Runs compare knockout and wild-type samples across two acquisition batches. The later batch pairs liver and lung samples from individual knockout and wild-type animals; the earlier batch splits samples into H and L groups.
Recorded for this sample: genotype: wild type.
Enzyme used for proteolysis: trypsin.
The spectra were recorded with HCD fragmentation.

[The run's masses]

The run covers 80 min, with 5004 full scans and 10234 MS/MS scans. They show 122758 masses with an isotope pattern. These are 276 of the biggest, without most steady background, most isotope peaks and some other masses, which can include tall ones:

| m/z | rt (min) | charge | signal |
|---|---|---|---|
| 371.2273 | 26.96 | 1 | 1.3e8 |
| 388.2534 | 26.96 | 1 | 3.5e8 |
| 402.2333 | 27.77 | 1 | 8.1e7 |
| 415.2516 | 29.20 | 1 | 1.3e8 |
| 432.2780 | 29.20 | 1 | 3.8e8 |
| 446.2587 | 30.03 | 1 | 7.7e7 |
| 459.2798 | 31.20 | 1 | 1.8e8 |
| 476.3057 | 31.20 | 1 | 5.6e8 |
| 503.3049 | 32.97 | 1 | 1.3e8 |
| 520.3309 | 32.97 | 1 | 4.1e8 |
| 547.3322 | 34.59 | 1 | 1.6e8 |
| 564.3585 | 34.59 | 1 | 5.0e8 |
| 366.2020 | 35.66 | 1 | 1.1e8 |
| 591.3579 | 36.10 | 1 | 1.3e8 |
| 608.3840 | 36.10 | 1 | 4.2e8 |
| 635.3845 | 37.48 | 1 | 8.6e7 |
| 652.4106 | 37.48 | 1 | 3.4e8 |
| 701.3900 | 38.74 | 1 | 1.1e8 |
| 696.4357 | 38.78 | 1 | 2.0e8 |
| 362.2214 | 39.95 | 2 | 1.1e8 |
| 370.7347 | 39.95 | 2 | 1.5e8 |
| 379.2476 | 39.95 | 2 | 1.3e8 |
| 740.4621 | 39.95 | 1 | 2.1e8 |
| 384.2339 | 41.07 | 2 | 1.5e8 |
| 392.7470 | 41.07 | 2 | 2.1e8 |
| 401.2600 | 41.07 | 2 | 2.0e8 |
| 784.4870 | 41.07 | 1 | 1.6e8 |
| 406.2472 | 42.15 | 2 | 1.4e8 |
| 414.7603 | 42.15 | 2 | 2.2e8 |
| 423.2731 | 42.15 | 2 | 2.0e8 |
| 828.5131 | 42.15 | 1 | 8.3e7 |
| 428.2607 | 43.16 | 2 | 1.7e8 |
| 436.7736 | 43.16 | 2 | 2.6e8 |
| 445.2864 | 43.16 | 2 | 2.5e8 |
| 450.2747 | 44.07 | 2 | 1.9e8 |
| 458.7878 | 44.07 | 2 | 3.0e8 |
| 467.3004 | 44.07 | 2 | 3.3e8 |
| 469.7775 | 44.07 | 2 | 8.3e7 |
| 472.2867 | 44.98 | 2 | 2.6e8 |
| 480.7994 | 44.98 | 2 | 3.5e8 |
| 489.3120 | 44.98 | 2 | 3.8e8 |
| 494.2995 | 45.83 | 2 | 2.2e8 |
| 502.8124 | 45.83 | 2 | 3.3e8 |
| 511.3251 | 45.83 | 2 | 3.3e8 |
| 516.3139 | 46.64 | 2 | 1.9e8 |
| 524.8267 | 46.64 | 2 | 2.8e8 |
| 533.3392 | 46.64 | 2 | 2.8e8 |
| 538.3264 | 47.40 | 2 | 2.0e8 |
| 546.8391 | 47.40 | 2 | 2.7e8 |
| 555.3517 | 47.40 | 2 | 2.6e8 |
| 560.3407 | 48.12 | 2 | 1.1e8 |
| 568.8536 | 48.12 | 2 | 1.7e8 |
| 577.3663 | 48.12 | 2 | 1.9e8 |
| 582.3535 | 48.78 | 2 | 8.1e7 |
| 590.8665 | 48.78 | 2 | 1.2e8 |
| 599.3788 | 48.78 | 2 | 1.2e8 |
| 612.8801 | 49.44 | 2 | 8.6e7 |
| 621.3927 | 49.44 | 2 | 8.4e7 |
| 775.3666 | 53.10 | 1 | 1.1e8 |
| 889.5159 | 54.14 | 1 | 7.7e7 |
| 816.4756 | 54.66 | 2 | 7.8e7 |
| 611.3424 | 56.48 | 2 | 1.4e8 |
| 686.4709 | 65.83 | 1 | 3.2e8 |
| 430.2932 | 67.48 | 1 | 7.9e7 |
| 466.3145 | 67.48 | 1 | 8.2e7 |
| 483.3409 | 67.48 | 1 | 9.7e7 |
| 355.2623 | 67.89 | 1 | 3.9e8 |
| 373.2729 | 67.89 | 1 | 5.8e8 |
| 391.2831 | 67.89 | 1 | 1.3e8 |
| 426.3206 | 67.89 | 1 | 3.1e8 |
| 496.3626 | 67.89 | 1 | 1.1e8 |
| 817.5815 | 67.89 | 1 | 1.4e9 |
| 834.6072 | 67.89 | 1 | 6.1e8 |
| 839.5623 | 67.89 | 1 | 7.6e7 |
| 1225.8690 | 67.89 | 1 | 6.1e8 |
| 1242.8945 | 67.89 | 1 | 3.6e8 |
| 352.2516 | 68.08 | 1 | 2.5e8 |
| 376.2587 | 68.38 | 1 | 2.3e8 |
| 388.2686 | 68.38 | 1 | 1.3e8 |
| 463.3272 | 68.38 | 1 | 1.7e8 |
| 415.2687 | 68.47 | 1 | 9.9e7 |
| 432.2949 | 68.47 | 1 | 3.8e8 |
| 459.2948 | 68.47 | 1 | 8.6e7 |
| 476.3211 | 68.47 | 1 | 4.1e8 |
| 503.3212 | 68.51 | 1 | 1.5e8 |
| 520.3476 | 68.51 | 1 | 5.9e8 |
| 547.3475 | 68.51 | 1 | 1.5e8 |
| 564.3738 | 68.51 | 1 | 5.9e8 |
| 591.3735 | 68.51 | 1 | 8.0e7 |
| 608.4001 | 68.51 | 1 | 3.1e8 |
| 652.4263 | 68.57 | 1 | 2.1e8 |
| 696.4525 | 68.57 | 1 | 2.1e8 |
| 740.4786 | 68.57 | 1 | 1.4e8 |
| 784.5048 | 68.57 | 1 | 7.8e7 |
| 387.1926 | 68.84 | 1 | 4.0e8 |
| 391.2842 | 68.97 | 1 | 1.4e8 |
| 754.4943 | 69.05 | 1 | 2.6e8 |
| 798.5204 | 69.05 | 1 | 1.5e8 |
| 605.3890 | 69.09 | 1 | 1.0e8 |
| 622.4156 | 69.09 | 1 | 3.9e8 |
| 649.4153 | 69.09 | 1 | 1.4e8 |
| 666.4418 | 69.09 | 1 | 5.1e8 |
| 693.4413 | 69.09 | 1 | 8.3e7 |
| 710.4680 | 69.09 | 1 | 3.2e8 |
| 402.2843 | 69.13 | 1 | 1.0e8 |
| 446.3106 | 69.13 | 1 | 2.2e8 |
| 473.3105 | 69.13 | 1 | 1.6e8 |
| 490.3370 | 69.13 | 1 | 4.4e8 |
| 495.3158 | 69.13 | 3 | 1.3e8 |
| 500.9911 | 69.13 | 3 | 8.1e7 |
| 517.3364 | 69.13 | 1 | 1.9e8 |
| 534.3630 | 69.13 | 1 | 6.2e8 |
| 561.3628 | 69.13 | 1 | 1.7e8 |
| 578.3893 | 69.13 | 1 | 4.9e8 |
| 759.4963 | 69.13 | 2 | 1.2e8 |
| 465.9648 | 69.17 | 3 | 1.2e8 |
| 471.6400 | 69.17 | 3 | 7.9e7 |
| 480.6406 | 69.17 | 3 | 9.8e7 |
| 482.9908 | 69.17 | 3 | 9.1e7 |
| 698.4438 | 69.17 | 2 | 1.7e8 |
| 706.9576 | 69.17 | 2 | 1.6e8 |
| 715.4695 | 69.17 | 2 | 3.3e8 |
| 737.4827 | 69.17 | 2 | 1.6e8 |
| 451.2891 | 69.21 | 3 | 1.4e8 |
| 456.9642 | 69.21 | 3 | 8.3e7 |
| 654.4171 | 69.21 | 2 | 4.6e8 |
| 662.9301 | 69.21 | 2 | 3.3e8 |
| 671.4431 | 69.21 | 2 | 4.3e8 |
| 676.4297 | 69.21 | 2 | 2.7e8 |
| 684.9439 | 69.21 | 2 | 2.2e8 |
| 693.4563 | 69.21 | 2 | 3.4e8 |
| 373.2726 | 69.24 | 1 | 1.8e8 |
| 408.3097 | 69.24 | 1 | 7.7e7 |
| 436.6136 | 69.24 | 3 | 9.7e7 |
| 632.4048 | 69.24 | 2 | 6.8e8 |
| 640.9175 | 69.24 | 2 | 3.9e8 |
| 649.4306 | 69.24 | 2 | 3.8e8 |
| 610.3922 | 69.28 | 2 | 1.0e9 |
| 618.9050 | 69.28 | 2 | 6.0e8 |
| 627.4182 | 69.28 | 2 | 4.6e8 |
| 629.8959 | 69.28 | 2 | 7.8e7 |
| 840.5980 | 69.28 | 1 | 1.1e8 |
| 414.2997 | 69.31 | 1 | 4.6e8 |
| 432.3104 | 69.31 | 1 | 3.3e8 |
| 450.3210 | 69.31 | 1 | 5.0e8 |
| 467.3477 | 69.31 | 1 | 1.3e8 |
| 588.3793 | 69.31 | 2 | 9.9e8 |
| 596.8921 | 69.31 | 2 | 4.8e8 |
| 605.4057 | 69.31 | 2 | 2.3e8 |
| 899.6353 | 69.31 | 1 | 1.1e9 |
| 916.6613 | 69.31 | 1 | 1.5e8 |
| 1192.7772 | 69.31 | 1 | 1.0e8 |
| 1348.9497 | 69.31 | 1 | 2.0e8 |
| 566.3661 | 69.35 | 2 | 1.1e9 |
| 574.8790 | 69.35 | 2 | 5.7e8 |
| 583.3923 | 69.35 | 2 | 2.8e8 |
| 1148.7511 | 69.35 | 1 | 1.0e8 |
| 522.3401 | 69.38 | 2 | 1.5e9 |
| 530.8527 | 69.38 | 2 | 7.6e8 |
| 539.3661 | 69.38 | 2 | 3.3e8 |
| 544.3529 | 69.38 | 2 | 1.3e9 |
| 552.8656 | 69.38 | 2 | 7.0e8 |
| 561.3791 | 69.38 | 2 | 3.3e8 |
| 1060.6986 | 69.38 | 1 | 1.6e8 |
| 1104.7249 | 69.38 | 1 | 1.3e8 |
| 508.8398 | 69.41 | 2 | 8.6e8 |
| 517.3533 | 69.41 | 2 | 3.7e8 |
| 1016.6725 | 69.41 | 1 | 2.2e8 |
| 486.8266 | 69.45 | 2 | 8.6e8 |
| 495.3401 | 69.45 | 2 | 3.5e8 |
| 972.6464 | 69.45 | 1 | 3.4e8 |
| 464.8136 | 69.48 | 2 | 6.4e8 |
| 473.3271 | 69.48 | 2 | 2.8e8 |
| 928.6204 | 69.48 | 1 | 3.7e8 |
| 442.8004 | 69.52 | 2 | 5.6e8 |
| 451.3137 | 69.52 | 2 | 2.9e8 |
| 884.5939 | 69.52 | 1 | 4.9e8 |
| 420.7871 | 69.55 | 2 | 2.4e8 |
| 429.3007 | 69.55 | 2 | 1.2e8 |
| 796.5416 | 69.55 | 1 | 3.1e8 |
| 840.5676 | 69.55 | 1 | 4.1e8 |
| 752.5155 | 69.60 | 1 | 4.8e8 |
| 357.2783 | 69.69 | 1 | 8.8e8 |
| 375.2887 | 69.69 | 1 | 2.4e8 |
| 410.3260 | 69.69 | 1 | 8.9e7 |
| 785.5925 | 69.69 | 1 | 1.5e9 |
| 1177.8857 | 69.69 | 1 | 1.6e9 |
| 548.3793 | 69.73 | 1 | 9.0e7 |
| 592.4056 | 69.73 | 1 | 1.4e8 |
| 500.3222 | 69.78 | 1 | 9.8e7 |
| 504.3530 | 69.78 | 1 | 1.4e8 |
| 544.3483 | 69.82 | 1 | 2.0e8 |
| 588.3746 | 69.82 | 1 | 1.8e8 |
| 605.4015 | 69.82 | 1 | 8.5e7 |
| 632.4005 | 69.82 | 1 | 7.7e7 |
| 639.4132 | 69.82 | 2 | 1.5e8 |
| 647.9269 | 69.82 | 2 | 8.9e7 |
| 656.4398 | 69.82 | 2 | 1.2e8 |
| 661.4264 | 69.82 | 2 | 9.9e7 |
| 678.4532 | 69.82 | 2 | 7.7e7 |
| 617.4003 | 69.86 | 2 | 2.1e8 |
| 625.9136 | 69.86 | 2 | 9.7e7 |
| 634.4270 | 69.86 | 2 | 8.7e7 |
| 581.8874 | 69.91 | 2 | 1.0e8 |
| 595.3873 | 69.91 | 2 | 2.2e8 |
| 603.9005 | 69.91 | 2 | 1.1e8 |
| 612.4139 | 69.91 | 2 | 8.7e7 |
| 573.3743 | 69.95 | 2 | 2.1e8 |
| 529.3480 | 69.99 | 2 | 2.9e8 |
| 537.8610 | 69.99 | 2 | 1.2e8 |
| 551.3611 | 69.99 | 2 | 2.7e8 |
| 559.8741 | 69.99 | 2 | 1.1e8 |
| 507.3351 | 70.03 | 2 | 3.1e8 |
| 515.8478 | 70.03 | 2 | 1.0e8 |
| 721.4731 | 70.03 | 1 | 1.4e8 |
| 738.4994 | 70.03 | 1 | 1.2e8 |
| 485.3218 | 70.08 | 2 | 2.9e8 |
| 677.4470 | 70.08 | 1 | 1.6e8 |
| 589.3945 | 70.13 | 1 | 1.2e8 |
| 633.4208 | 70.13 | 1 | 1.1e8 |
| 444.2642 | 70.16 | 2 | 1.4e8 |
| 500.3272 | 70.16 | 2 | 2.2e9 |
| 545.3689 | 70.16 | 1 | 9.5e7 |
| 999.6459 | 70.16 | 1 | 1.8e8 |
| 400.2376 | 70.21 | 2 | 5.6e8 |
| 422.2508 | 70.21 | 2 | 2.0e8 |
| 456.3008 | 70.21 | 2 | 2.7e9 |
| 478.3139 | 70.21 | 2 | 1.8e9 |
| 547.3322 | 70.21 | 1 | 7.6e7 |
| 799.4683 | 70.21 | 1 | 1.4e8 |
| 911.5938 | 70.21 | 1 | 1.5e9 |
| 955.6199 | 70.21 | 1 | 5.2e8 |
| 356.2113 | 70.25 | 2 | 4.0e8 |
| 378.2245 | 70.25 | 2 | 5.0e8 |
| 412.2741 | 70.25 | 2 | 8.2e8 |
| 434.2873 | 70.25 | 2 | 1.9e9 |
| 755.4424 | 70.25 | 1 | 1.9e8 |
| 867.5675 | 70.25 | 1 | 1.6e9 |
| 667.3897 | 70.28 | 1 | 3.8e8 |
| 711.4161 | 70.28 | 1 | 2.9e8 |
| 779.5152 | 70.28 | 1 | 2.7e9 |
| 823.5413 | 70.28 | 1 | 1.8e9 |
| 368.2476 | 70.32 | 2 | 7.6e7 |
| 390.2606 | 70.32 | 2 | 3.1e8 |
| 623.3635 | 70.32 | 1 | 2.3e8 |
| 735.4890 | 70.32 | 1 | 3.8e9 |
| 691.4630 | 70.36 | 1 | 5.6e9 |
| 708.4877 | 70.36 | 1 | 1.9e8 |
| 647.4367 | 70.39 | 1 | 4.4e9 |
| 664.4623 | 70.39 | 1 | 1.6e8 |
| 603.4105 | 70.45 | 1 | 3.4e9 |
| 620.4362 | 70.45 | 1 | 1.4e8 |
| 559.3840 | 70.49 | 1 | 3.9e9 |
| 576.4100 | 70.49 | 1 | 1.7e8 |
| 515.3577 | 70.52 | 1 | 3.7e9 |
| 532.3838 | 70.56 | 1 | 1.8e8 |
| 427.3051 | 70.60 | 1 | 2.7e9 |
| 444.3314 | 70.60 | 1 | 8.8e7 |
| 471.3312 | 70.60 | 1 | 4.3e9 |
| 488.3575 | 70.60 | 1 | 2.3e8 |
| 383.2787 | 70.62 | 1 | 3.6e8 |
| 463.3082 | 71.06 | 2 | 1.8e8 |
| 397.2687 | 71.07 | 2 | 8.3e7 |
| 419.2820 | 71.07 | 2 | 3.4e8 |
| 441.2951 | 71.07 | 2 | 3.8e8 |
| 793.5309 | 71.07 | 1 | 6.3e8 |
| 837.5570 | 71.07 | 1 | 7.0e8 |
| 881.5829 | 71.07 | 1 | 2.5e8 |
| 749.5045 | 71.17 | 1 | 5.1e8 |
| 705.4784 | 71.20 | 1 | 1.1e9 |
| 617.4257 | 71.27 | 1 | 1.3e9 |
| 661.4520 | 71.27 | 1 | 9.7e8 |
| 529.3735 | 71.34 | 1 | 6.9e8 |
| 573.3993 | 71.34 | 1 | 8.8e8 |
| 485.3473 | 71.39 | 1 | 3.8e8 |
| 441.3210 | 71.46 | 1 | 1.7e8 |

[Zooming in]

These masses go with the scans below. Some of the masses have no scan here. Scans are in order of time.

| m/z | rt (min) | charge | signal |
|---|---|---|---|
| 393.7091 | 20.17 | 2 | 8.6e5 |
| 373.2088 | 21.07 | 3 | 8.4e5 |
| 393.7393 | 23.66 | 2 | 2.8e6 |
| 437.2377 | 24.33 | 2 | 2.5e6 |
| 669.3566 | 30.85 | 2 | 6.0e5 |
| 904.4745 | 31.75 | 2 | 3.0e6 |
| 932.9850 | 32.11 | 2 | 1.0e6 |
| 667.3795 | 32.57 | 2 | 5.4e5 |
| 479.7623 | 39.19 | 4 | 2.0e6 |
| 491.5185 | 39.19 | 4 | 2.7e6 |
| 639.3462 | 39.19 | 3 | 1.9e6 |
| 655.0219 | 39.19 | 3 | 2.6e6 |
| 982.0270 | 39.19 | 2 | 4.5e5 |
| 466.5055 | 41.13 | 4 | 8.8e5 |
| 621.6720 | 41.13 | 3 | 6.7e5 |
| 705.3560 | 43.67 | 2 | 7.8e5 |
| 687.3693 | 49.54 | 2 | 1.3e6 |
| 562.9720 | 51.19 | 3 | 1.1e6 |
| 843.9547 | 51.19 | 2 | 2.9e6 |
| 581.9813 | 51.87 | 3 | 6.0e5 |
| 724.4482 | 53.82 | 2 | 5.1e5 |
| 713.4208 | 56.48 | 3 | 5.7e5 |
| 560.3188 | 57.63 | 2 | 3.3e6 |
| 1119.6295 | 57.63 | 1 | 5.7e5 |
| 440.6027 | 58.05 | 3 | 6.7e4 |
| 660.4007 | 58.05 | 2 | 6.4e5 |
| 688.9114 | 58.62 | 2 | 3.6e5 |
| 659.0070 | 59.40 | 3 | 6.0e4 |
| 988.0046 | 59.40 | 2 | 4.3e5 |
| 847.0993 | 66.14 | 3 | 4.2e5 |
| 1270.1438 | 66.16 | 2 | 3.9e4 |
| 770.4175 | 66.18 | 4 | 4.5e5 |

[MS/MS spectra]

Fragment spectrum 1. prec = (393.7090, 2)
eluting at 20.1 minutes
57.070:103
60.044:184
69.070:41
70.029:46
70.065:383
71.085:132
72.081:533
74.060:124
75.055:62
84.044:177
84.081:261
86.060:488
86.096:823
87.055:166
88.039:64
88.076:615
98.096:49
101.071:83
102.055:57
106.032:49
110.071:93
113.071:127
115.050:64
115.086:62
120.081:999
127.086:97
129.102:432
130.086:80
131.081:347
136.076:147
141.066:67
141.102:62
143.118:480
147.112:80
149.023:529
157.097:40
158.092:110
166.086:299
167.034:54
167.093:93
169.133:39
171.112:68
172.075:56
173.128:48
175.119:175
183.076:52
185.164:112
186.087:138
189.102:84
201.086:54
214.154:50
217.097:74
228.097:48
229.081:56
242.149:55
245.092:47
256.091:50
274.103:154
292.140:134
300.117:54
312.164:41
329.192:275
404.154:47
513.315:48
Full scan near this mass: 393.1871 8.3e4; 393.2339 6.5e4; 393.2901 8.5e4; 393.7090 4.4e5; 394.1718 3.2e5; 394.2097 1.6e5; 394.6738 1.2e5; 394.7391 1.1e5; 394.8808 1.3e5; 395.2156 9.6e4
Ion assignments: nothing assigned
Match: none found

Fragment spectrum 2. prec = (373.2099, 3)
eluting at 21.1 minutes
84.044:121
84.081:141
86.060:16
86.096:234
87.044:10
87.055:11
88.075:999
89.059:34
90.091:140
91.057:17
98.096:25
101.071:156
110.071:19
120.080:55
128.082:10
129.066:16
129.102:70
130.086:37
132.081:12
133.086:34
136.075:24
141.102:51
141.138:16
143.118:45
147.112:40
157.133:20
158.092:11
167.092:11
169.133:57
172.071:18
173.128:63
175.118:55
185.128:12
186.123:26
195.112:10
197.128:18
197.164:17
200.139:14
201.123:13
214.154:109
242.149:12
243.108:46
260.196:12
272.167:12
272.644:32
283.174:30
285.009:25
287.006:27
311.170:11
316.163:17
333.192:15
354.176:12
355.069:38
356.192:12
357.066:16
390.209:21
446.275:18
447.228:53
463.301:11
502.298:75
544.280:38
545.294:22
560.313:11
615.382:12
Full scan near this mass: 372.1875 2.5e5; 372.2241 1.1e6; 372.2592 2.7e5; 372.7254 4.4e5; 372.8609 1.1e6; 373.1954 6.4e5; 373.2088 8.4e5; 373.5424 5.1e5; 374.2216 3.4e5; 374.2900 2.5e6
Ion assignments: y1 at 175.118; y3 at 390.209; y4 at 447.228; y5 at 544.280; y5(2+) at 272.644; b1 at 186.123; b2 at 333.192; b3 at 446.275; y1-17 at 158.092; b2-17 at 316.163; b6-17(2+) at 356.192; Q-17 immonium at 84.044; K-17 immonium at 84.081; L/I immonium at 86.096; Q immonium at 101.071; F immonium at 120.080
Match: [Carbamidomethyl]-KFLQPGSQR (confidence 0.40); else K[Carbamidomethyl]FLQPGSQR (confidence 0.10)
Same sequence; the site is what is uncertain.

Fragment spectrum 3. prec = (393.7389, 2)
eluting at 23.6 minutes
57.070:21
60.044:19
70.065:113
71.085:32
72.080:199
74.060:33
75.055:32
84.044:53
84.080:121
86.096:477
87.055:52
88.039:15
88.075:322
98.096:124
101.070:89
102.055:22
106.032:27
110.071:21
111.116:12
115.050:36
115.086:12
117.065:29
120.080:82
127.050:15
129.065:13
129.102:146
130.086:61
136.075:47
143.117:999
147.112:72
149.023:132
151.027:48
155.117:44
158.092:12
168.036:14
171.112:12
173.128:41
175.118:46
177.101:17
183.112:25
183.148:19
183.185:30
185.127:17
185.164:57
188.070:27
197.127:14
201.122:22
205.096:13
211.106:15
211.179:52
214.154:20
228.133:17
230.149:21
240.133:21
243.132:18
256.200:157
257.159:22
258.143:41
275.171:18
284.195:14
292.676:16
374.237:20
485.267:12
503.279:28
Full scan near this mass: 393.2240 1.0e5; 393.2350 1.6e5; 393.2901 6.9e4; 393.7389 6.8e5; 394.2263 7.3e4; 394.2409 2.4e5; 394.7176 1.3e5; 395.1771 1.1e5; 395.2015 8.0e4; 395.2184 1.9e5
Ion assignments: y1 at 147.112; y2 at 275.171; y4 at 503.279; b2 at 171.112; b3 at 284.195; y1-18 at 129.102; y1-17 at 130.086; y2-18 at 257.159; y2-17 at 258.143; y4-18 at 485.267; a2 at 143.117; a3 at 256.200; Q-17 immonium at 84.044; K-17 immonium at 84.080; L/I immonium at 86.096; D immonium at 88.039; Q immonium at 101.070
Match: LGIDLQK (confidence 0.60)

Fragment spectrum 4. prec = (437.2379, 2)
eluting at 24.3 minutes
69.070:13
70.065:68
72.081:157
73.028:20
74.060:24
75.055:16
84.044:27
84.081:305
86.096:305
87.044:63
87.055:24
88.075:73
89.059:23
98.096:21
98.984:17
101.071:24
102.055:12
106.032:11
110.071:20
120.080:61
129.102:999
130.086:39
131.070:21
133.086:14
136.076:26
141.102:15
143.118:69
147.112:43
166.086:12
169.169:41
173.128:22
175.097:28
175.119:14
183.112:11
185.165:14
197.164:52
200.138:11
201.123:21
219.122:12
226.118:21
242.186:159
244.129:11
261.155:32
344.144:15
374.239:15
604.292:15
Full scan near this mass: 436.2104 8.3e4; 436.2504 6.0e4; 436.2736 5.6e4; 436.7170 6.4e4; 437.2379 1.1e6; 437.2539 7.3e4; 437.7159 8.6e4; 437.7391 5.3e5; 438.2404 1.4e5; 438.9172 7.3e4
Ion assignments: y1 at 147.112; y2 at 261.155; y3 at 374.239; y5 at 604.292; y1-17 at 130.086; y2-17 at 244.129; a1 at 129.102; a2 at 242.186; internal-LDD at 344.144; V immonium at 72.081; K-17 immonium at 84.081; L/I immonium at 86.096; N immonium at 87.055
Match: [Carbamidomethyl]-VLDDLNK (confidence 0.65)

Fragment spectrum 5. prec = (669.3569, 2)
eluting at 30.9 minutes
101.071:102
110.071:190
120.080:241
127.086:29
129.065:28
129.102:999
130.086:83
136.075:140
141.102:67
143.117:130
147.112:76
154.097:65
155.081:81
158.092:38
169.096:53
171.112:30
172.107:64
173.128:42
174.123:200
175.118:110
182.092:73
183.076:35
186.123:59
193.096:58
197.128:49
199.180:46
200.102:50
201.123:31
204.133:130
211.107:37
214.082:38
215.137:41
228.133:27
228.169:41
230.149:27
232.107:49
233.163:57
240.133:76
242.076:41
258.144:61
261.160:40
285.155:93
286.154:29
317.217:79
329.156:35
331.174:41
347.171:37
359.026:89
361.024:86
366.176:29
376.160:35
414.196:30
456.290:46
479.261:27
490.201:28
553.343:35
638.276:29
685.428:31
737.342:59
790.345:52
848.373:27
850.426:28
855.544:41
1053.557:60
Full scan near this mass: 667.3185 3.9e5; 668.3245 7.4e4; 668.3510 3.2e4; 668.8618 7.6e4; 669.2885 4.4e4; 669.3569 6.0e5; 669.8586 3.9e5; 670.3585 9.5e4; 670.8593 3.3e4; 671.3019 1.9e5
Ion assignments: y1 at 147.112; y2 at 204.133; y3 at 317.217; y5 at 553.343; y9 at 1053.557; b2 at 285.155; b3 at 414.196; y1-17 at 130.086; y2-18 at 186.123; a1 at 129.102; internal-EHV at 366.176; internal-IEHV at 479.261; Q immonium at 101.071; H immonium at 110.071
Match: [Carbamidomethyl]-VQEEIEHVIGK (confidence 0.75)

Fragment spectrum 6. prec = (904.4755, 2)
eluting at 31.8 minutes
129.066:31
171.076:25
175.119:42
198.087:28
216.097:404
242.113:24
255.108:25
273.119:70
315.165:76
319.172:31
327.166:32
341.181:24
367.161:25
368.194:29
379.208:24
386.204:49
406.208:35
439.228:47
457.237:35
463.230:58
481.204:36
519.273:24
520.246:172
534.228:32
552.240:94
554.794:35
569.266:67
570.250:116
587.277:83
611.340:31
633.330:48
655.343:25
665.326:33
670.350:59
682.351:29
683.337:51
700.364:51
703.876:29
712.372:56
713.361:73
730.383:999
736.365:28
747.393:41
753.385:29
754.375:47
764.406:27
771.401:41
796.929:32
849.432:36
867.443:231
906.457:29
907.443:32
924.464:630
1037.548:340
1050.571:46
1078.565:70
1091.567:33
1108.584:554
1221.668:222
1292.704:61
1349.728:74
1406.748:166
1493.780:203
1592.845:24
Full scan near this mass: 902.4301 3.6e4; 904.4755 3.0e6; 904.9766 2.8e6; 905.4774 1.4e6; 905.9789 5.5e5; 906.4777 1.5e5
Ion assignments: y1 at 175.119; y3 at 319.172; y4 at 406.208; y6 at 520.246; y7 at 633.330; y8 at 730.383; y9 at 867.443; y10 at 924.464; y11 at 1037.548; y11(2+) at 519.273; y12 at 1108.584; y12(2+) at 554.794; y13 at 1221.668; y13(2+) at 611.340; y14 at 1292.704; y15 at 1349.728; y16 at 1406.748; y16(2+) at 703.876; y17 at 1493.780; y17(2+) at 747.393; y18 at 1592.845; y18(2+) at 796.929; b2 at 216.097; b3 at 315.165; b7 at 587.277; b8 at 700.364; b9 at 771.401; b12 at 1078.565; y8-18 at 712.372; y8-17 at 713.361; y9-18 at 849.432; y10-18 at 906.457; y10-17 at 907.443; y12-17 at 1091.567; b2-18 at 198.087; b7-18 at 569.266; b7-17 at 570.250; b8-18 at 682.351; b8-17 at 683.337; b9-18 at 753.385; b9-17 at 754.375; a12 at 1050.571; internal-GA at 129.066; internal-SGGA at 273.119; internal-ALGH at 379.208
Match: TNVSGGAIALGHPLGGSGSR (confidence 0.99)

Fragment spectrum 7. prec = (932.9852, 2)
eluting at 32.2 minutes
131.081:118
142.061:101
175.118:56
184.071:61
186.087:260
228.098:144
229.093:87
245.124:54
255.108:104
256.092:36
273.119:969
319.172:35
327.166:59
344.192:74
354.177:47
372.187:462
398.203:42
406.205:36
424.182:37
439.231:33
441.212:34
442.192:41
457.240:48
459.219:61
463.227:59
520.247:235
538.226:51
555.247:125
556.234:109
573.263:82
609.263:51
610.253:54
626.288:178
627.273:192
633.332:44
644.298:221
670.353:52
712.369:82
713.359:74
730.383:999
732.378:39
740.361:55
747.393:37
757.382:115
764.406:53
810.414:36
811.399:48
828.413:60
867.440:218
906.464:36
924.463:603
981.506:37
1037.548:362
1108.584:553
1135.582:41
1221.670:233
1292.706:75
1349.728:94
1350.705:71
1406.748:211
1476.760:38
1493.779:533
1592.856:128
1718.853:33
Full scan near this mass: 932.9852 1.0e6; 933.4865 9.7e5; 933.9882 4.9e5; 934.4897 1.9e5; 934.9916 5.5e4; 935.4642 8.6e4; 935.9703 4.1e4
Ion assignments: nothing assigned
Match: unknown

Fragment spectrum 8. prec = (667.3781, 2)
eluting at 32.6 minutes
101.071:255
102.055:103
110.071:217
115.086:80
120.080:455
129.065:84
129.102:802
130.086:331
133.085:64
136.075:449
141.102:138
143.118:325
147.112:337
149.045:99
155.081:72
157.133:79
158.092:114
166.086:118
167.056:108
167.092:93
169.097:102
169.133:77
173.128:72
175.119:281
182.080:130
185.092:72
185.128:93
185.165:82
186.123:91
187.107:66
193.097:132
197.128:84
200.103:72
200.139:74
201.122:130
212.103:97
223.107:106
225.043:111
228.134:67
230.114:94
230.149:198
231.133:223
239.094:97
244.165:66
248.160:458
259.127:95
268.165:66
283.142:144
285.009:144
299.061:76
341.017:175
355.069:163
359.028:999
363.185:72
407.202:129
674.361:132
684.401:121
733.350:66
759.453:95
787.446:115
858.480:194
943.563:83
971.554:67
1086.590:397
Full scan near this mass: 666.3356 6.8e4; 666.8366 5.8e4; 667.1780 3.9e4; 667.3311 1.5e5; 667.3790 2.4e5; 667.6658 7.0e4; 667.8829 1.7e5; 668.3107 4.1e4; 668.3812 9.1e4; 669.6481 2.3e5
Ion assignments: y1 at 147.112; y2 at 248.160; y3 at 363.185; b3 at 407.202; b6 at 674.361; b7 at 787.446; b8 at 858.480; b9 at 971.554; b10 at 1086.590; y1-18 at 129.102; y1-17 at 130.086; y2-18 at 230.149; y2-17 at 231.133; a2 at 223.107; a7 at 759.453; a9 at 943.563; internal-PVA at 268.165; Y immonium at 136.075
Match: SYRPVAIALDTK (confidence 0.99)

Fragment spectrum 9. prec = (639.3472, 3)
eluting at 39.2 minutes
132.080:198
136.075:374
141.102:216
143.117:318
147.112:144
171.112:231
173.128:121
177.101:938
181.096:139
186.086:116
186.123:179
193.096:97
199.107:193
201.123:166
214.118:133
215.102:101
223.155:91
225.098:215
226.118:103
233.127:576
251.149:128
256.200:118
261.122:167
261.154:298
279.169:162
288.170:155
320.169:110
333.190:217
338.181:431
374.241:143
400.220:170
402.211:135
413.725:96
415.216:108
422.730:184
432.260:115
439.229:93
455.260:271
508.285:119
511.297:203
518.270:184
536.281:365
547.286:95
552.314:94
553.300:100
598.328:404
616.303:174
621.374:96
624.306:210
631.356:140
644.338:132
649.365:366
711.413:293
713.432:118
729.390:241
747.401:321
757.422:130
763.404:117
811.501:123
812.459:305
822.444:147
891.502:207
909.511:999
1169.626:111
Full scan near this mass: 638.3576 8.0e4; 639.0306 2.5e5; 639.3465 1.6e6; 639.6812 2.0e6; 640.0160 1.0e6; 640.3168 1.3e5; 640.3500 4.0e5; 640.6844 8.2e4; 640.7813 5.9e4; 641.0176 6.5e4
Ion assignments: y1 at 147.112; y2 at 261.154; y3 at 374.241; y4 at 511.297; y5 at 598.328; y6 at 711.413; y7 at 812.459; y8 at 909.511; y8(2+) at 455.260; y10 at 1169.626; b2 at 333.190; b3 at 432.260; b4 at 547.286; b6 at 747.401; b7(2+) at 422.730; y8-18 at 891.502; b6-18 at 729.390; b7-18(2+) at 413.725; a1 at 177.101; internal-PT-28 at 171.112; internal-LS-28 at 173.128; internal-PT-18 at 181.096; internal-PT at 199.107; internal-LS at 201.123; internal-VD at 215.102; internal-HI-28 at 223.155; internal-SH at 225.098; internal-PY-28 at 233.127; internal-HI at 251.149; internal-PY at 261.122; internal-ISH-18 at 320.169; internal-ISH at 338.181; internal-VDLS at 415.216; internal-TISH at 439.229; internal-PTISH at 536.281; internal-PTISHI at 649.365; Y immonium at 136.075
Match: [Carbamidomethyl]-FKVDLSPYPTISHINK (confidence 0.70)

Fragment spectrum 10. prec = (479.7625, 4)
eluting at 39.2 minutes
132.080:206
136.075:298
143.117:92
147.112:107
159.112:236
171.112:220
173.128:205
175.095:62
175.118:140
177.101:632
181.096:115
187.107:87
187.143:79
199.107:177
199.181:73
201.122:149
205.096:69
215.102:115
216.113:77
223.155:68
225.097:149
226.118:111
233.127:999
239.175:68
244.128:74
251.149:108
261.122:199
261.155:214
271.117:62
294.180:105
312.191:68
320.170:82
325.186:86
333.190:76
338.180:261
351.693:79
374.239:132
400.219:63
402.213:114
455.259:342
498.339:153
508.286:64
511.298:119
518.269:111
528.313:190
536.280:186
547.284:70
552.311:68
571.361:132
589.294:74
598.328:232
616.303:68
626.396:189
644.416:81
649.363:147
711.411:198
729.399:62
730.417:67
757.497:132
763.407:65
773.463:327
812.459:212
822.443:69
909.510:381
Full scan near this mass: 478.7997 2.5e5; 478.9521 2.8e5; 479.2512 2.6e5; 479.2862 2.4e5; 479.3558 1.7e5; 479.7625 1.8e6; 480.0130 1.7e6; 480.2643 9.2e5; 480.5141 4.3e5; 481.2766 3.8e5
Ion assignments: y1 at 147.112; y2 at 261.155; y3 at 374.239; y4 at 511.298; y5 at 598.328; y6 at 711.411; y7 at 812.459; y8 at 909.510; y8(2+) at 455.259; b1 at 205.096; b2 at 333.190; b4 at 547.284; y2-17 at 244.128; a1 at 177.101; internal-PTI-18 at 294.180; internal-PTI at 312.191; internal-ISH-18 at 320.170; internal-ISH at 338.180; internal-PTISH at 536.280; internal-PTISHI at 649.363; Y immonium at 136.075
Match: [Carbamidomethyl]-FKVDLSPYPTISHINK (confidence 0.90)

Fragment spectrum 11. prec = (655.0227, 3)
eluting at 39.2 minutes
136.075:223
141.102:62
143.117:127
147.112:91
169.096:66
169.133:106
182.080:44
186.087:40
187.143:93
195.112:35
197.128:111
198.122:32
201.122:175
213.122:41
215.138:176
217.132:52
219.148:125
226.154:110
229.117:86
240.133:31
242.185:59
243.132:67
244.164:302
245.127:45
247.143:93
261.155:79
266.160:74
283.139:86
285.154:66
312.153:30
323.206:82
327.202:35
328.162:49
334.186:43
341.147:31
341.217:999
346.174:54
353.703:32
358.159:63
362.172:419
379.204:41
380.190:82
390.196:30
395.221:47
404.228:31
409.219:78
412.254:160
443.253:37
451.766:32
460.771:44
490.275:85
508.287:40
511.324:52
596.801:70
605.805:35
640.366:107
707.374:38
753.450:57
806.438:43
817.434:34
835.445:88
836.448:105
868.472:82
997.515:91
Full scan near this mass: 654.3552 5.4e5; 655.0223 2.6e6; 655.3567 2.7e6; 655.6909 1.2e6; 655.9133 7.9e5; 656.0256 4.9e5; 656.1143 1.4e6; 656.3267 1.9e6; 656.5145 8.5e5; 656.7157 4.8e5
Ion assignments: y1 at 147.112; y2 at 244.164; y3 at 341.217; y4 at 412.254; y5 at 511.324; y6 at 640.366; y7 at 753.450; y8 at 868.472; y9 at 997.515; b2 at 243.132; b3 at 380.190; b4 at 508.287; b10(2+) at 605.805; y2-18 at 226.154; y3-18 at 323.206; b4-18 at 490.275; b7-18 at 835.445; b10-18(2+) at 596.801; a2 at 215.138; internal-AP-28 at 141.102; internal-AP at 169.096; internal-PP at 195.112; internal-DI-28 at 201.122; internal-PF-28 at 217.132; internal-DI at 229.117; internal-PF at 245.127; internal-HK at 266.160; internal-PFT-18 at 328.162; internal-PFT at 346.174; internal-IED at 358.159
Match: ELHKPFTIEDIEVAPPK (confidence 0.99)

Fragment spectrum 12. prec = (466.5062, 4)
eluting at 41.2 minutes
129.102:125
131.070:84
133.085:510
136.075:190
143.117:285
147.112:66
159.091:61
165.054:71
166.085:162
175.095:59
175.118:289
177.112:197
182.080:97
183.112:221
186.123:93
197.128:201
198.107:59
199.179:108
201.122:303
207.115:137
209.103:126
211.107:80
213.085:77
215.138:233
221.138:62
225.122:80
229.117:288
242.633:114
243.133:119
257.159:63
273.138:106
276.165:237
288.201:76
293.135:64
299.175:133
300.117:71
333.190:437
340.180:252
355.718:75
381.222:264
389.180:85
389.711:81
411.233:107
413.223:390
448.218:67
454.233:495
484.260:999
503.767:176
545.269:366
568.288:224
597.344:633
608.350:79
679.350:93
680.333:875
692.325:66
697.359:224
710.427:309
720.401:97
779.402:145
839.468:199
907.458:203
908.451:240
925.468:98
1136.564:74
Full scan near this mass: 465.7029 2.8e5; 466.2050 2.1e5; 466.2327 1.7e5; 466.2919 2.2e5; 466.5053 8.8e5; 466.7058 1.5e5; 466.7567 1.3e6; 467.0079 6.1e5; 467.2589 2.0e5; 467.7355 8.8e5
Ion assignments: y1 at 175.118; y2 at 276.165; y3 at 413.223; y3(2+) at 207.115; y4 at 484.260; y4(2+) at 242.633; y5 at 597.344; y5(2+) at 299.175; y6 at 710.427; y6(2+) at 355.718; y7 at 839.468; b6 at 697.359; b8 at 925.468; y3-18(2+) at 198.107; y7-18(2+) at 411.233; b2-17 at 225.122; b3-17 at 381.222; b6-18 at 679.350; b6-17 at 680.333; b6-18(2+) at 340.180; b7-17 at 779.402; b7-18(2+) at 389.711; b8-18 at 907.458; b8-17 at 908.451; b8-18(2+) at 454.233; b9-18(2+) at 503.767; b10-18(2+) at 568.288; internal-VE-28 at 201.122; internal-AH at 209.103; internal-VE-18 at 211.107; internal-EL-28 at 215.138; internal-VE at 229.117; internal-EL at 243.133; internal-PSD at 300.117
Match: QLRPSDVEVELLAHTR (confidence 0.99)

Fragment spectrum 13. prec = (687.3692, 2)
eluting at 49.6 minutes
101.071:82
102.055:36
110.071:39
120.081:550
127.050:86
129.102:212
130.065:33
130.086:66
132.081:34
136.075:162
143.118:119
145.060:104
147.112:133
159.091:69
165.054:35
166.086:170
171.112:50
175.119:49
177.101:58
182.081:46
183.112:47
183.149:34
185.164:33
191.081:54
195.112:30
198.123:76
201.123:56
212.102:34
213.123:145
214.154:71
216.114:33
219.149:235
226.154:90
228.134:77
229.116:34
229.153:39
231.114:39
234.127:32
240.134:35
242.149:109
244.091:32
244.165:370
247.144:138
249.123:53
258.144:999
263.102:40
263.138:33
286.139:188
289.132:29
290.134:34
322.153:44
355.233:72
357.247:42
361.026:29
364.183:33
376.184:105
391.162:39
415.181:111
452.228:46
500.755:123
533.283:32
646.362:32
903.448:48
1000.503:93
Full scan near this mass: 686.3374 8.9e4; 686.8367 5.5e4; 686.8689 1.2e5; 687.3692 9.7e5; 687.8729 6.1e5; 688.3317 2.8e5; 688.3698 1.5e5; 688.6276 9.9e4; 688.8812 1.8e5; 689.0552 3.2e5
Ion assignments: y1 at 147.112; y2 at 244.165; y3 at 357.247; b2 at 286.139; b3 at 415.181; y1-18 at 129.102; y1-17 at 130.086; y2-18 at 226.154; a1 at 145.060; a2 at 258.144; internal-EV-28 at 201.123; internal-VQ at 228.134; internal-EV at 229.116; internal-QD at 244.091; internal-DF at 263.102; internal-DFL at 376.184; internal-QDF at 391.162; Q immonium at 101.071; E immonium at 102.055; F immonium at 120.081
Match: [Carbamidomethyl]-DIEVQDFLIPK (confidence 0.45)

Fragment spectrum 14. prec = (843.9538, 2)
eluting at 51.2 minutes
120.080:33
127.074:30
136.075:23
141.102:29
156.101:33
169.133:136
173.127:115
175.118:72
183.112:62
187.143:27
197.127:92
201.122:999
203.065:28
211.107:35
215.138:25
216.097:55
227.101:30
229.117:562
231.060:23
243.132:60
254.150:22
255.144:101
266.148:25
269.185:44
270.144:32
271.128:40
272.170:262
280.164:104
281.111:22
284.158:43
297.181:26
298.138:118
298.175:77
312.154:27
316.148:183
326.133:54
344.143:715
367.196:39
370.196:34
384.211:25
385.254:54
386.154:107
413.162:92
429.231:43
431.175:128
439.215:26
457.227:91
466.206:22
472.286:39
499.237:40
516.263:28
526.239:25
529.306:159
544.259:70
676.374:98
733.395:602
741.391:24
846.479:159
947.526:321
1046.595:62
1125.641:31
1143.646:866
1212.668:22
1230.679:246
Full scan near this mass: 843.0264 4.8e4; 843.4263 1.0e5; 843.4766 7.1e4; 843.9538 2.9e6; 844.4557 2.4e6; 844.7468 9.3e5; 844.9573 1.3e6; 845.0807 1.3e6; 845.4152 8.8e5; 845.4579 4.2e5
Ion assignments: y1 at 175.118; y2 at 272.170; y3 at 385.254; y4 at 472.286; y5 at 529.306; y6 at 676.374; y7 at 733.395; y8 at 846.479; y9 at 947.526; y10 at 1046.595; y11 at 1143.646; y12 at 1230.679; b2 at 229.117; b3 at 344.143; b4 at 457.227; b5 at 544.259; y2-17 at 255.144; y11-18 at 1125.641; y12-18 at 1212.668; b2-18 at 211.107; b3-18 at 326.133; b4-18 at 439.215; a2 at 201.122; a3 at 316.148; a4 at 429.231; a5 at 516.263; internal-PV-28 at 169.133; internal-TI-28 at 187.143; internal-PV at 197.127; internal-TI at 215.138; internal-SPV-18 at 266.148; internal-LSP-18 at 280.164; internal-SPV at 284.158; internal-LSP at 298.175; F immonium at 120.080
Match: DIDLSPVTIGFGSIPR (confidence 0.99)

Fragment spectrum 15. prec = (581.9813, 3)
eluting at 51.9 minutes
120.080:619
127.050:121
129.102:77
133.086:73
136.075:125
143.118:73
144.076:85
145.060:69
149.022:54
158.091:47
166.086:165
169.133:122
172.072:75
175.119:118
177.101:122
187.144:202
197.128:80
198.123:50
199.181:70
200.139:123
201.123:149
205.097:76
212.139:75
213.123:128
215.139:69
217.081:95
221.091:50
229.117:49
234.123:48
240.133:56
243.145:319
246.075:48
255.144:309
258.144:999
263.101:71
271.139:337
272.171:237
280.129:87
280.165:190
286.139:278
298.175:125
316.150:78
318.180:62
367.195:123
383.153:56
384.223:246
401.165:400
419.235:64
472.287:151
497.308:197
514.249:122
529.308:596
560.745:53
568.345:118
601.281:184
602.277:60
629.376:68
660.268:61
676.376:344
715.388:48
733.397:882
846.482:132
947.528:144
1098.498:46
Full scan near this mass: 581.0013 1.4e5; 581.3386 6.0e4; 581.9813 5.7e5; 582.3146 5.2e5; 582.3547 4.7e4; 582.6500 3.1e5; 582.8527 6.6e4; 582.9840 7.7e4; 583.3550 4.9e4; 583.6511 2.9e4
Relative to scan 14, this peptide measures about 57.03 Da heavier. Shared peaks include that scan's y1, y2, y4, y5, y6, y7, y8 and y9. Shifted by that mass: scan 14's b2 to 286.139, b3 to 401.165, b4 to 514.249, b5 to 601.281.
Ion assignments: y1 at 175.119; y2 at 272.171; y4 at 472.287; y5 at 529.308; y6 at 676.376; y7 at 733.397; y8 at 846.482; y9 at 947.528; b2 at 286.139; b3 at 401.165; b4 at 514.249; b5 at 601.281; y1-17 at 158.091; y2-17 at 255.144; y7-18 at 715.388; b3-18 at 383.153; a1 at 145.060; a2 at 258.144; internal-PV-28 at 169.133; internal-GF-28 at 177.101; internal-TI-28 at 187.144; internal-PV at 197.128; internal-LS at 201.123; internal-GF at 205.097; internal-TI at 215.139; internal-ID at 229.117; internal-LSP-18 at 280.165; internal-LSP at 298.175; internal-DLS at 316.150; internal-IGF at 318.180; F immonium at 120.080
Match: [Carbamidomethyl]-DIDLSPVTIGFGSIPR (confidence 0.70)

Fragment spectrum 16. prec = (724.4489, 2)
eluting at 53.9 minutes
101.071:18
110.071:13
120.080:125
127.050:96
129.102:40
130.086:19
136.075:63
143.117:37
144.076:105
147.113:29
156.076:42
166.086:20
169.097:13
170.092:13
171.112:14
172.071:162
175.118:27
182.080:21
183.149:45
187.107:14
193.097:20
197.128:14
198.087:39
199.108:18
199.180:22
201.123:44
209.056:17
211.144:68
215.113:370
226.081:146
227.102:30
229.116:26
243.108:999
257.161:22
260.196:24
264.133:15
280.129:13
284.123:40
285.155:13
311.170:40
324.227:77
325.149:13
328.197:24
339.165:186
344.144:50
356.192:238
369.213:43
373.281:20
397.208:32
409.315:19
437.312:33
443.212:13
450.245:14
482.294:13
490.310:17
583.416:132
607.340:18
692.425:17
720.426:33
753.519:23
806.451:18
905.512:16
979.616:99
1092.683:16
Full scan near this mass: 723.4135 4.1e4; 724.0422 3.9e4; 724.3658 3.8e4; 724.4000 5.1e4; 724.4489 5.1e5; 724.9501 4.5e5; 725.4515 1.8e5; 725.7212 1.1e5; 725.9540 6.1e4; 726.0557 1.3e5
Ion assignments: y1 at 147.113; y2 at 260.196; y3 at 373.281; y5 at 583.416; y7 at 753.519; y9 at 979.616; y9(2+) at 490.310; b1 at 172.071; b2 at 243.108; b3 at 356.192; y1-18 at 129.102; y1-17 at 130.086; b2-17 at 226.081; b3-17 at 339.165; a1 at 144.076; a2 at 215.113; a3 at 328.197; internal-GI-28 at 143.117; internal-GI at 171.112; internal-LP-28 at 183.149; internal-PE-28 at 199.108; internal-LP at 211.144; internal-PE at 227.102; internal-PEG at 284.123; internal-LLP at 324.227; internal-LPEG at 397.208; internal-IPLL at 437.312; internal-PEGIPL at 607.340
Match: [Carbamidomethyl]-NALLPEGIPLLLK (confidence 0.85)

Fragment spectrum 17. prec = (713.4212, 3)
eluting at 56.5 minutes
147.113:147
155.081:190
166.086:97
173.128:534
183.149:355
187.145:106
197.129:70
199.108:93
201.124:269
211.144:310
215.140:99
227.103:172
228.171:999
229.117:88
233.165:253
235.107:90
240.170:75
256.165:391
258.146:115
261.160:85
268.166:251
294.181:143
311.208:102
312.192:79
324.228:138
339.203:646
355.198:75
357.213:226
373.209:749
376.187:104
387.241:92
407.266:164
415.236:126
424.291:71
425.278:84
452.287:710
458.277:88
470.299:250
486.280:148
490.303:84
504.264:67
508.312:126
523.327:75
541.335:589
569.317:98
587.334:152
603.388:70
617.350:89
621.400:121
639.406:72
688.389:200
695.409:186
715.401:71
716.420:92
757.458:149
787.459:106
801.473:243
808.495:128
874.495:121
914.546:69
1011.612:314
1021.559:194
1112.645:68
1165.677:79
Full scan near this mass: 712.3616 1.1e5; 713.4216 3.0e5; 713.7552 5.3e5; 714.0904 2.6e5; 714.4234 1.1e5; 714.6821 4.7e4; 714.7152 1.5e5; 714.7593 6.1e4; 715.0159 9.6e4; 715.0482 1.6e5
Ion assignments: y1 at 147.113; y3 at 373.209; y6 at 688.389; y7 at 801.473; y9 at 1011.612; b2 at 256.165; b3 at 357.213; b4 at 470.299; b5 at 541.335; b7 at 695.409; b8 at 808.495; y2-18 at 258.146; y3-18 at 355.198; y11-18 at 1165.677; b3-18 at 339.203; b4-18 at 452.287; b5-18 at 523.327; a2 at 228.171; internal-PG at 155.081; internal-VT-28 at 173.128; internal-PL-28 at 183.149; internal-TI-28 at 187.145; internal-TI-18 at 197.129; internal-TP at 199.108; internal-VT at 201.124; internal-PL at 211.144; internal-TI at 215.140; internal-PE at 227.103; internal-LF-28 at 233.165; internal-LF at 261.160; internal-PGL at 268.166; internal-TPL-18 at 294.181; internal-TPL at 312.192; internal-PLL at 324.228; internal-PGLF at 415.236; internal-TPLL at 425.278; internal-PLLTTL at 639.406
Match: [Carbamidomethyl]-VVTIAPGLFATPLLTTLPEK (confidence 0.75)

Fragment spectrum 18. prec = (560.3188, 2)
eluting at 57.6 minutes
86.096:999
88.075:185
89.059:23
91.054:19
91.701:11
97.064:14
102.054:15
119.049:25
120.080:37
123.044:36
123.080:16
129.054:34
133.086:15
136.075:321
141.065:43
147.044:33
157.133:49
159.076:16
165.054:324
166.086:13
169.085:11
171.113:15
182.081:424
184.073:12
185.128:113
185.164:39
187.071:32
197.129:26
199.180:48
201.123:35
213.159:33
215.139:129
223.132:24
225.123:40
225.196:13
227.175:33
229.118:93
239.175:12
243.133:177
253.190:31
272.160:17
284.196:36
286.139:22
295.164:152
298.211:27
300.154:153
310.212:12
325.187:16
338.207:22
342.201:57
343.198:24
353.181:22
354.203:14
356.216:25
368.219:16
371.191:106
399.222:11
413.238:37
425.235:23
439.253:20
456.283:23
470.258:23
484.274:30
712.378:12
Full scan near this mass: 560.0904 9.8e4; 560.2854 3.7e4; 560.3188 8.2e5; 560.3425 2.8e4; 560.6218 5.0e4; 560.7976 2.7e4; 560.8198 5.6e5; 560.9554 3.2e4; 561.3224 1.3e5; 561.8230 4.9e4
Ion assignments: y1 at 182.081; y2 at 295.164; b2 at 187.071; b3 at 300.154; b4 at 371.191; b5 at 484.274; b7 at 712.378; b4-18 at 353.181; a2 at 159.076; a3 at 272.160; a4 at 343.198; a5 at 456.283; internal-IA-28 at 157.133; internal-IA at 185.128; internal-LV-28 at 185.164; internal-LL-28 at 199.180; internal-DI-28 at 201.123; internal-LV at 213.159; internal-EL-28 at 215.139; internal-EL-18 at 225.123; internal-LL at 227.175; internal-DI at 229.118; internal-EL at 243.133; internal-ALV at 284.196; internal-IAL at 298.211; internal-ELL-18 at 338.207; internal-LVE at 342.201; internal-ELL at 356.216; internal-DIAL at 413.238; L/I immonium at 86.096; E immonium at 102.054; Y immonium at 136.075
Match: ADIALVELLY (confidence 0.99)

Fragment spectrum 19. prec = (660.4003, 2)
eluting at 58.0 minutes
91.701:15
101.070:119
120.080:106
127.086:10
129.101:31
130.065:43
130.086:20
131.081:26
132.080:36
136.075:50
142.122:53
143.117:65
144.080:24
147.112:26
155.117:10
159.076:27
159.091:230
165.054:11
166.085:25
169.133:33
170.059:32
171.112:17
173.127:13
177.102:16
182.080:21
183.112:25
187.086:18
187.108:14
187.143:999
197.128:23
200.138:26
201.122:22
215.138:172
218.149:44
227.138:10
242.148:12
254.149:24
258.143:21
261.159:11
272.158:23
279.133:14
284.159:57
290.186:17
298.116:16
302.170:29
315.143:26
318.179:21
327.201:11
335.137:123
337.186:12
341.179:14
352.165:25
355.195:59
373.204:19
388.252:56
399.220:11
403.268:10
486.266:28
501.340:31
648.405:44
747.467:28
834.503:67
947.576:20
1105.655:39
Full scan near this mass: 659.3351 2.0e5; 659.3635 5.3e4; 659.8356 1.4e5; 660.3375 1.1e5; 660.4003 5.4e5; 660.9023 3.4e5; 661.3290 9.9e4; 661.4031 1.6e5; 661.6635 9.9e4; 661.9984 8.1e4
Ion assignments: y1 at 147.112; y2 at 218.149; y4 at 388.252; y5 at 501.340; y6 at 648.405; y7 at 747.467; y8 at 834.503; y11 at 1105.655; b2 at 215.138; b3 at 302.170; b4 at 373.204; y1-18 at 129.101; y1-17 at 130.086; y2-18 at 200.138; y2-17 at 201.122; b2-18 at 197.128; b3-18 at 284.159; b4-18 at 355.195; a2 at 187.143; internal-SA-28 at 131.081; internal-LG-28 at 143.117; internal-SA at 159.076; internal-LG at 171.112; internal-SV at 187.108; internal-GLA at 242.148; internal-ISA-18 at 254.149; internal-FL at 261.159; internal-ISA at 272.158; internal-FLG at 318.179; F immonium at 120.080
Match: TISALSVFLGLAK (confidence 0.99)

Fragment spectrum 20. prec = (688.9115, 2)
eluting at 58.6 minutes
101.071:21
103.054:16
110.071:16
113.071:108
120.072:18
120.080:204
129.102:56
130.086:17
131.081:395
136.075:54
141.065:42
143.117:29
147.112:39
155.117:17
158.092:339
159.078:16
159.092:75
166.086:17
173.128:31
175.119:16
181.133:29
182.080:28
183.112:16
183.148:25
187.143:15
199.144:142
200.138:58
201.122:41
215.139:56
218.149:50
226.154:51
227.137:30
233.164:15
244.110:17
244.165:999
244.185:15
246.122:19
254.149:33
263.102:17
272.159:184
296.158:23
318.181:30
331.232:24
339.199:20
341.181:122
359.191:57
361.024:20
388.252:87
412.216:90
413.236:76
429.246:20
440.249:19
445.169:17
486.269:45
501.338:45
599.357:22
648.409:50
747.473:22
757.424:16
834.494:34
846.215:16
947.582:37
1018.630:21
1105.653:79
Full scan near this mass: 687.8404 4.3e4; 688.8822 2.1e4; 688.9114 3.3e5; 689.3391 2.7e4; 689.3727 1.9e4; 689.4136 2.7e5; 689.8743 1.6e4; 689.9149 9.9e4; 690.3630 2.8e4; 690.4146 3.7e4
Relative to scan 19, this peptide measures about 57.02 Da heavier. Shared peaks include scan 19's y1, y2, y4, y5, y6, y7, y8 and y11. Moved by the same mass: scan 19's b2 to 272.159, b3 to 359.191.
Ion assignments: y1 at 147.112; y2 at 218.149; y3 at 331.232; y4 at 388.252; y5 at 501.338; y6 at 648.409; y7 at 747.473; y8 at 834.494; y9 at 947.582; y10 at 1018.630; y11 at 1105.653; b1 at 159.078; b2 at 272.159; b3 at 359.191; y1-18 at 129.102; y1-17 at 130.086; y2-18 at 200.138; y2-17 at 201.122; b2-18 at 254.149; b3-18 at 341.181; b4-18 at 412.216; a1 at 131.081; a2 at 244.165; internal-FLG at 318.181; F immonium at 120.080
Match: [Carbamidomethyl]-TISALSVFLGLAK (confidence 0.90)

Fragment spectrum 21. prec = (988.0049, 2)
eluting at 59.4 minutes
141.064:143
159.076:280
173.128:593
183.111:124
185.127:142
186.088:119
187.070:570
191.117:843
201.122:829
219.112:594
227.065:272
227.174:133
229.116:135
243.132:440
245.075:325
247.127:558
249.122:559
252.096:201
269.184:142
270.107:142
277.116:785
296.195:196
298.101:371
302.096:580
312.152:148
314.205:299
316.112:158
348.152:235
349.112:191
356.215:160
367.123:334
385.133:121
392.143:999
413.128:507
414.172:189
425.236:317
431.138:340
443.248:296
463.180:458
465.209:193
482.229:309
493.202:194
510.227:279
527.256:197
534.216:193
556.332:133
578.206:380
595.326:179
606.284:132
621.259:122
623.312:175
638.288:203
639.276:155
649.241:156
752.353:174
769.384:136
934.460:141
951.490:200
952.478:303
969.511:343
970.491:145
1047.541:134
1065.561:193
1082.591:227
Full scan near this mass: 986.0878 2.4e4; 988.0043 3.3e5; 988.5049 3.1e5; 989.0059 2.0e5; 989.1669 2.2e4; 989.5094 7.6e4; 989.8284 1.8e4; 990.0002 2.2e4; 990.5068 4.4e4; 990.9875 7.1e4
Ion assignments: y2 at 247.127; b2 at 201.122; b3 at 314.205; b4 at 443.248; b5 at 556.332; b10 at 969.511; b11 at 1082.591; y2-18 at 229.116; b2-18 at 183.111; b3-18 at 296.195; b4-18 at 425.236; b10-18 at 951.490; b10-17 at 952.478; b11-17 at 1065.561; a2 at 173.128; internal-EDA-18 at 298.101; internal-DAD at 302.096; internal-EDA at 316.112; internal-AFE at 348.152; internal-LLE at 356.215; internal-FED at 392.143; internal-EDAD at 431.138; internal-AFED at 463.180
Match: SLLELGGNNAIIAFEDADL (confidence 0.90)

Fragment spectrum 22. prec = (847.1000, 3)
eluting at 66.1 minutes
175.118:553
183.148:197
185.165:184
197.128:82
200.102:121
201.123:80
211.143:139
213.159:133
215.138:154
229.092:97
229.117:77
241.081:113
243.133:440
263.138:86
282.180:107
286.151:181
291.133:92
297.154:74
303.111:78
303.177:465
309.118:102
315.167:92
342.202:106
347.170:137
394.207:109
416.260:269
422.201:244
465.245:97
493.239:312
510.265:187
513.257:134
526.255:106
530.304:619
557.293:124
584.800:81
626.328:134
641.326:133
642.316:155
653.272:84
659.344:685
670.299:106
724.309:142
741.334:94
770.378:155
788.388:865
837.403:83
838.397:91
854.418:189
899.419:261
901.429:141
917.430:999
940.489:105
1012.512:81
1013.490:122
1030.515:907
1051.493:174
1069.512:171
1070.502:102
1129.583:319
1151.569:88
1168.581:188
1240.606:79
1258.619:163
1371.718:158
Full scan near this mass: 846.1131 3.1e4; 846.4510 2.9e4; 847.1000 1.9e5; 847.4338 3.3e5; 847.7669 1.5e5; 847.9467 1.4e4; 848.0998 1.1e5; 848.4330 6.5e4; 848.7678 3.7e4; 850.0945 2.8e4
Ion assignments: y1 at 175.118; y2 at 303.177; y3 at 416.260; y4 at 530.304; y5 at 659.344; y6 at 788.388; y7 at 917.430; y8 at 1030.515; y9 at 1129.583; y10 at 1258.619; y11 at 1371.718; b3 at 229.092; b6 at 510.265; b7 at 670.299; b8 at 741.334; b9 at 854.418; b12 at 1069.512; b13 at 1168.581; y2-17 at 286.151; y5-17 at 642.316; y6-18 at 770.378; y7-18 at 899.419; y8-18 at 1012.512; y8-17 at 1013.490; y10-18 at 1240.606; b4-17 at 309.118; b5-17 at 422.201; b6-17 at 493.239; b7-17 at 653.272; b8-17 at 724.309; b12-18 at 1051.493; internal-PL-28 at 183.148; internal-VL-28 at 185.165; internal-EV-28 at 201.123; internal-PL at 211.143; internal-VL at 213.159; internal-LE-28 at 215.138; internal-EV at 229.117; internal-LE at 243.133; internal-PLA at 282.180; internal-AC[Carbamidomethyl]A at 303.111; internal-GSAV at 315.167; internal-VLE at 342.202; internal-PLAC[Carbamidomethyl]AI at 626.328
Match: GGNPLAC[Carbamidomethyl]AIGSAVLEVIEEENLQR (confidence 0.99)

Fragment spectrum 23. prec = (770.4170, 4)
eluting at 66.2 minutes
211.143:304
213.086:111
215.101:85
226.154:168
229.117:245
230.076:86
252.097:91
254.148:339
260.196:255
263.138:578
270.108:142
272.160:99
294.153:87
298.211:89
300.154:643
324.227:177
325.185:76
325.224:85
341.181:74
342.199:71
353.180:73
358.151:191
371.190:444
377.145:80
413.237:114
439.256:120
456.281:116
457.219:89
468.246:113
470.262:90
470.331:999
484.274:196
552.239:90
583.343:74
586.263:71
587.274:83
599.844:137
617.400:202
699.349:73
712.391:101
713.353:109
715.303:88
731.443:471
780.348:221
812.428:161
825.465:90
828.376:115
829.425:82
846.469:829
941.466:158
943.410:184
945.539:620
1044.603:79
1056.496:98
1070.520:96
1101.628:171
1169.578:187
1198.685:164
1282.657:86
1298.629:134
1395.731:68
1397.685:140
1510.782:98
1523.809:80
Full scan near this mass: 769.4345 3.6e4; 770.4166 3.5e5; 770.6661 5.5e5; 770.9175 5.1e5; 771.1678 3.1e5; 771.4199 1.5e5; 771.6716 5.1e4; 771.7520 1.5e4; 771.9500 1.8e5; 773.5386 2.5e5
Relative to scan 18, this peptide measures about 1959.02 Da heavier. Shared peaks include that scan's b3, b4, b5 and b7.
Ion assignments: y2 at 260.196; y4 at 470.331; y5 at 617.400; y6 at 731.443; y7 at 846.469; y8 at 945.539; y9 at 1044.603; y11 at 1198.685; y11(2+) at 599.844; b3 at 300.154; b4 at 371.190; b5 at 484.274; b6 at 583.343; b7 at 712.391; b8 at 825.465; b10 at 1101.628; b13 at 1523.809; b4-18 at 353.180; a3 at 272.160; a5 at 456.281; internal-PL at 211.143; internal-DP at 213.086; internal-VD at 215.101; internal-DI at 229.117; internal-DN at 230.076; internal-PGV at 254.148; internal-DPG at 270.108; internal-H[Carbamidomethyl]V at 294.153; internal-IAL at 298.211; internal-PLL at 324.227; internal-LVE at 342.199; internal-YH[Carbamidomethyl] at 358.151; internal-DNF at 377.145; internal-DIAL at 413.237; internal-YH[Carbamidomethyl]V at 457.219; internal-PGVVD at 468.246; internal-H[Carbamidomethyl]VEE at 552.239; internal-YH[Carbamidomethyl]VE at 586.263
Match: ADIALVELLYH[Carbamidomethyl]VEELDPGVVDNFPLLK (confidence 0.55); else ADIALVELLYHVE[Carbamidomethyl]ELDPGVVDNFPLLK (confidence 0.10)
Same sequence; the site is what is uncertain.

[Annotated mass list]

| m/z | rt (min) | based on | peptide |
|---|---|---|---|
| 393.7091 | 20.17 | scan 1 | unassigned |
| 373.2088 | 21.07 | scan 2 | [Carbamidomethyl]-KFLQPGSQR (only a guess) |
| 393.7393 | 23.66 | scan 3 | LGIDLQK (uncertain) |
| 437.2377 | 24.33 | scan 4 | [Carbamidomethyl]-VLDDLNK (uncertain) |
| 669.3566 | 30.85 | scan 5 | [Carbamidomethyl]-VQEEIEHVIGK (uncertain) |
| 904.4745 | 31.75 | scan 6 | TNVSGGAIALGHPLGGSGSR |
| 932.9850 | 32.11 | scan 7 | unassigned |
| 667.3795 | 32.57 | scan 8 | SYRPVAIALDTK |
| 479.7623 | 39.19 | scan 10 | [Carbamidomethyl]-FKVDLSPYPTISHINK |
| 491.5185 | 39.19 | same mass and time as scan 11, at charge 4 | ELHKPFTIEDIEVAPPK |
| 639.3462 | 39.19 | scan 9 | [Carbamidomethyl]-FKVDLSPYPTISHINK (uncertain) |
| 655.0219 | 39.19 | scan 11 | ELHKPFTIEDIEVAPPK |
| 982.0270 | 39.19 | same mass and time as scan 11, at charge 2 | ELHKPFTIEDIEVAPPK |
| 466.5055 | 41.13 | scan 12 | QLRPSDVEVELLAHTR |
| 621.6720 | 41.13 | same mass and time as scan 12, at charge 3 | QLRPSDVEVELLAHTR |
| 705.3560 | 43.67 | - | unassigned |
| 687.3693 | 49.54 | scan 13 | [Carbamidomethyl]-DIEVQDFLIPK (only a guess) |
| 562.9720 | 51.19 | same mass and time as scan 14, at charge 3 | DIDLSPVTIGFGSIPR |
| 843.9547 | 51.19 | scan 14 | DIDLSPVTIGFGSIPR |
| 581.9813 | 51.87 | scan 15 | [Carbamidomethyl]-DIDLSPVTIGFGSIPR (uncertain) |
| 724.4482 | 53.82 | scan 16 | [Carbamidomethyl]-NALLPEGIPLLLK |
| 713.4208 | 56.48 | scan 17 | [Carbamidomethyl]-VVTIAPGLFATPLLTTLPEK (uncertain) |
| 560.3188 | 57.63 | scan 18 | ADIALVELLY |
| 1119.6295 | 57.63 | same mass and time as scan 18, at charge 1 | ADIALVELLY |
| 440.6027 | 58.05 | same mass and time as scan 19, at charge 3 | TISALSVFLGLAK |
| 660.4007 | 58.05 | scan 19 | TISALSVFLGLAK |
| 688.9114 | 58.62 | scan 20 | [Carbamidomethyl]-TISALSVFLGLAK |
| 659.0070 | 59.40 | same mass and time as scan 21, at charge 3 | SLLELGGNNAIIAFEDADL |
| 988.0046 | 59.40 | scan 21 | SLLELGGNNAIIAFEDADL |
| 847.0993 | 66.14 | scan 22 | GGNPLAC[Carbamidomethyl]AIGSAVLEVIEEENLQR |
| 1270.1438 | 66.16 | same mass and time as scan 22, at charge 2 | GGNPLAC[Carbamidomethyl]AIGSAVLEVIEEENLQR |
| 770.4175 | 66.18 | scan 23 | ADIALVELLYH[Carbamidomethyl]VEELDPGVVDNFPLLK (uncertain) |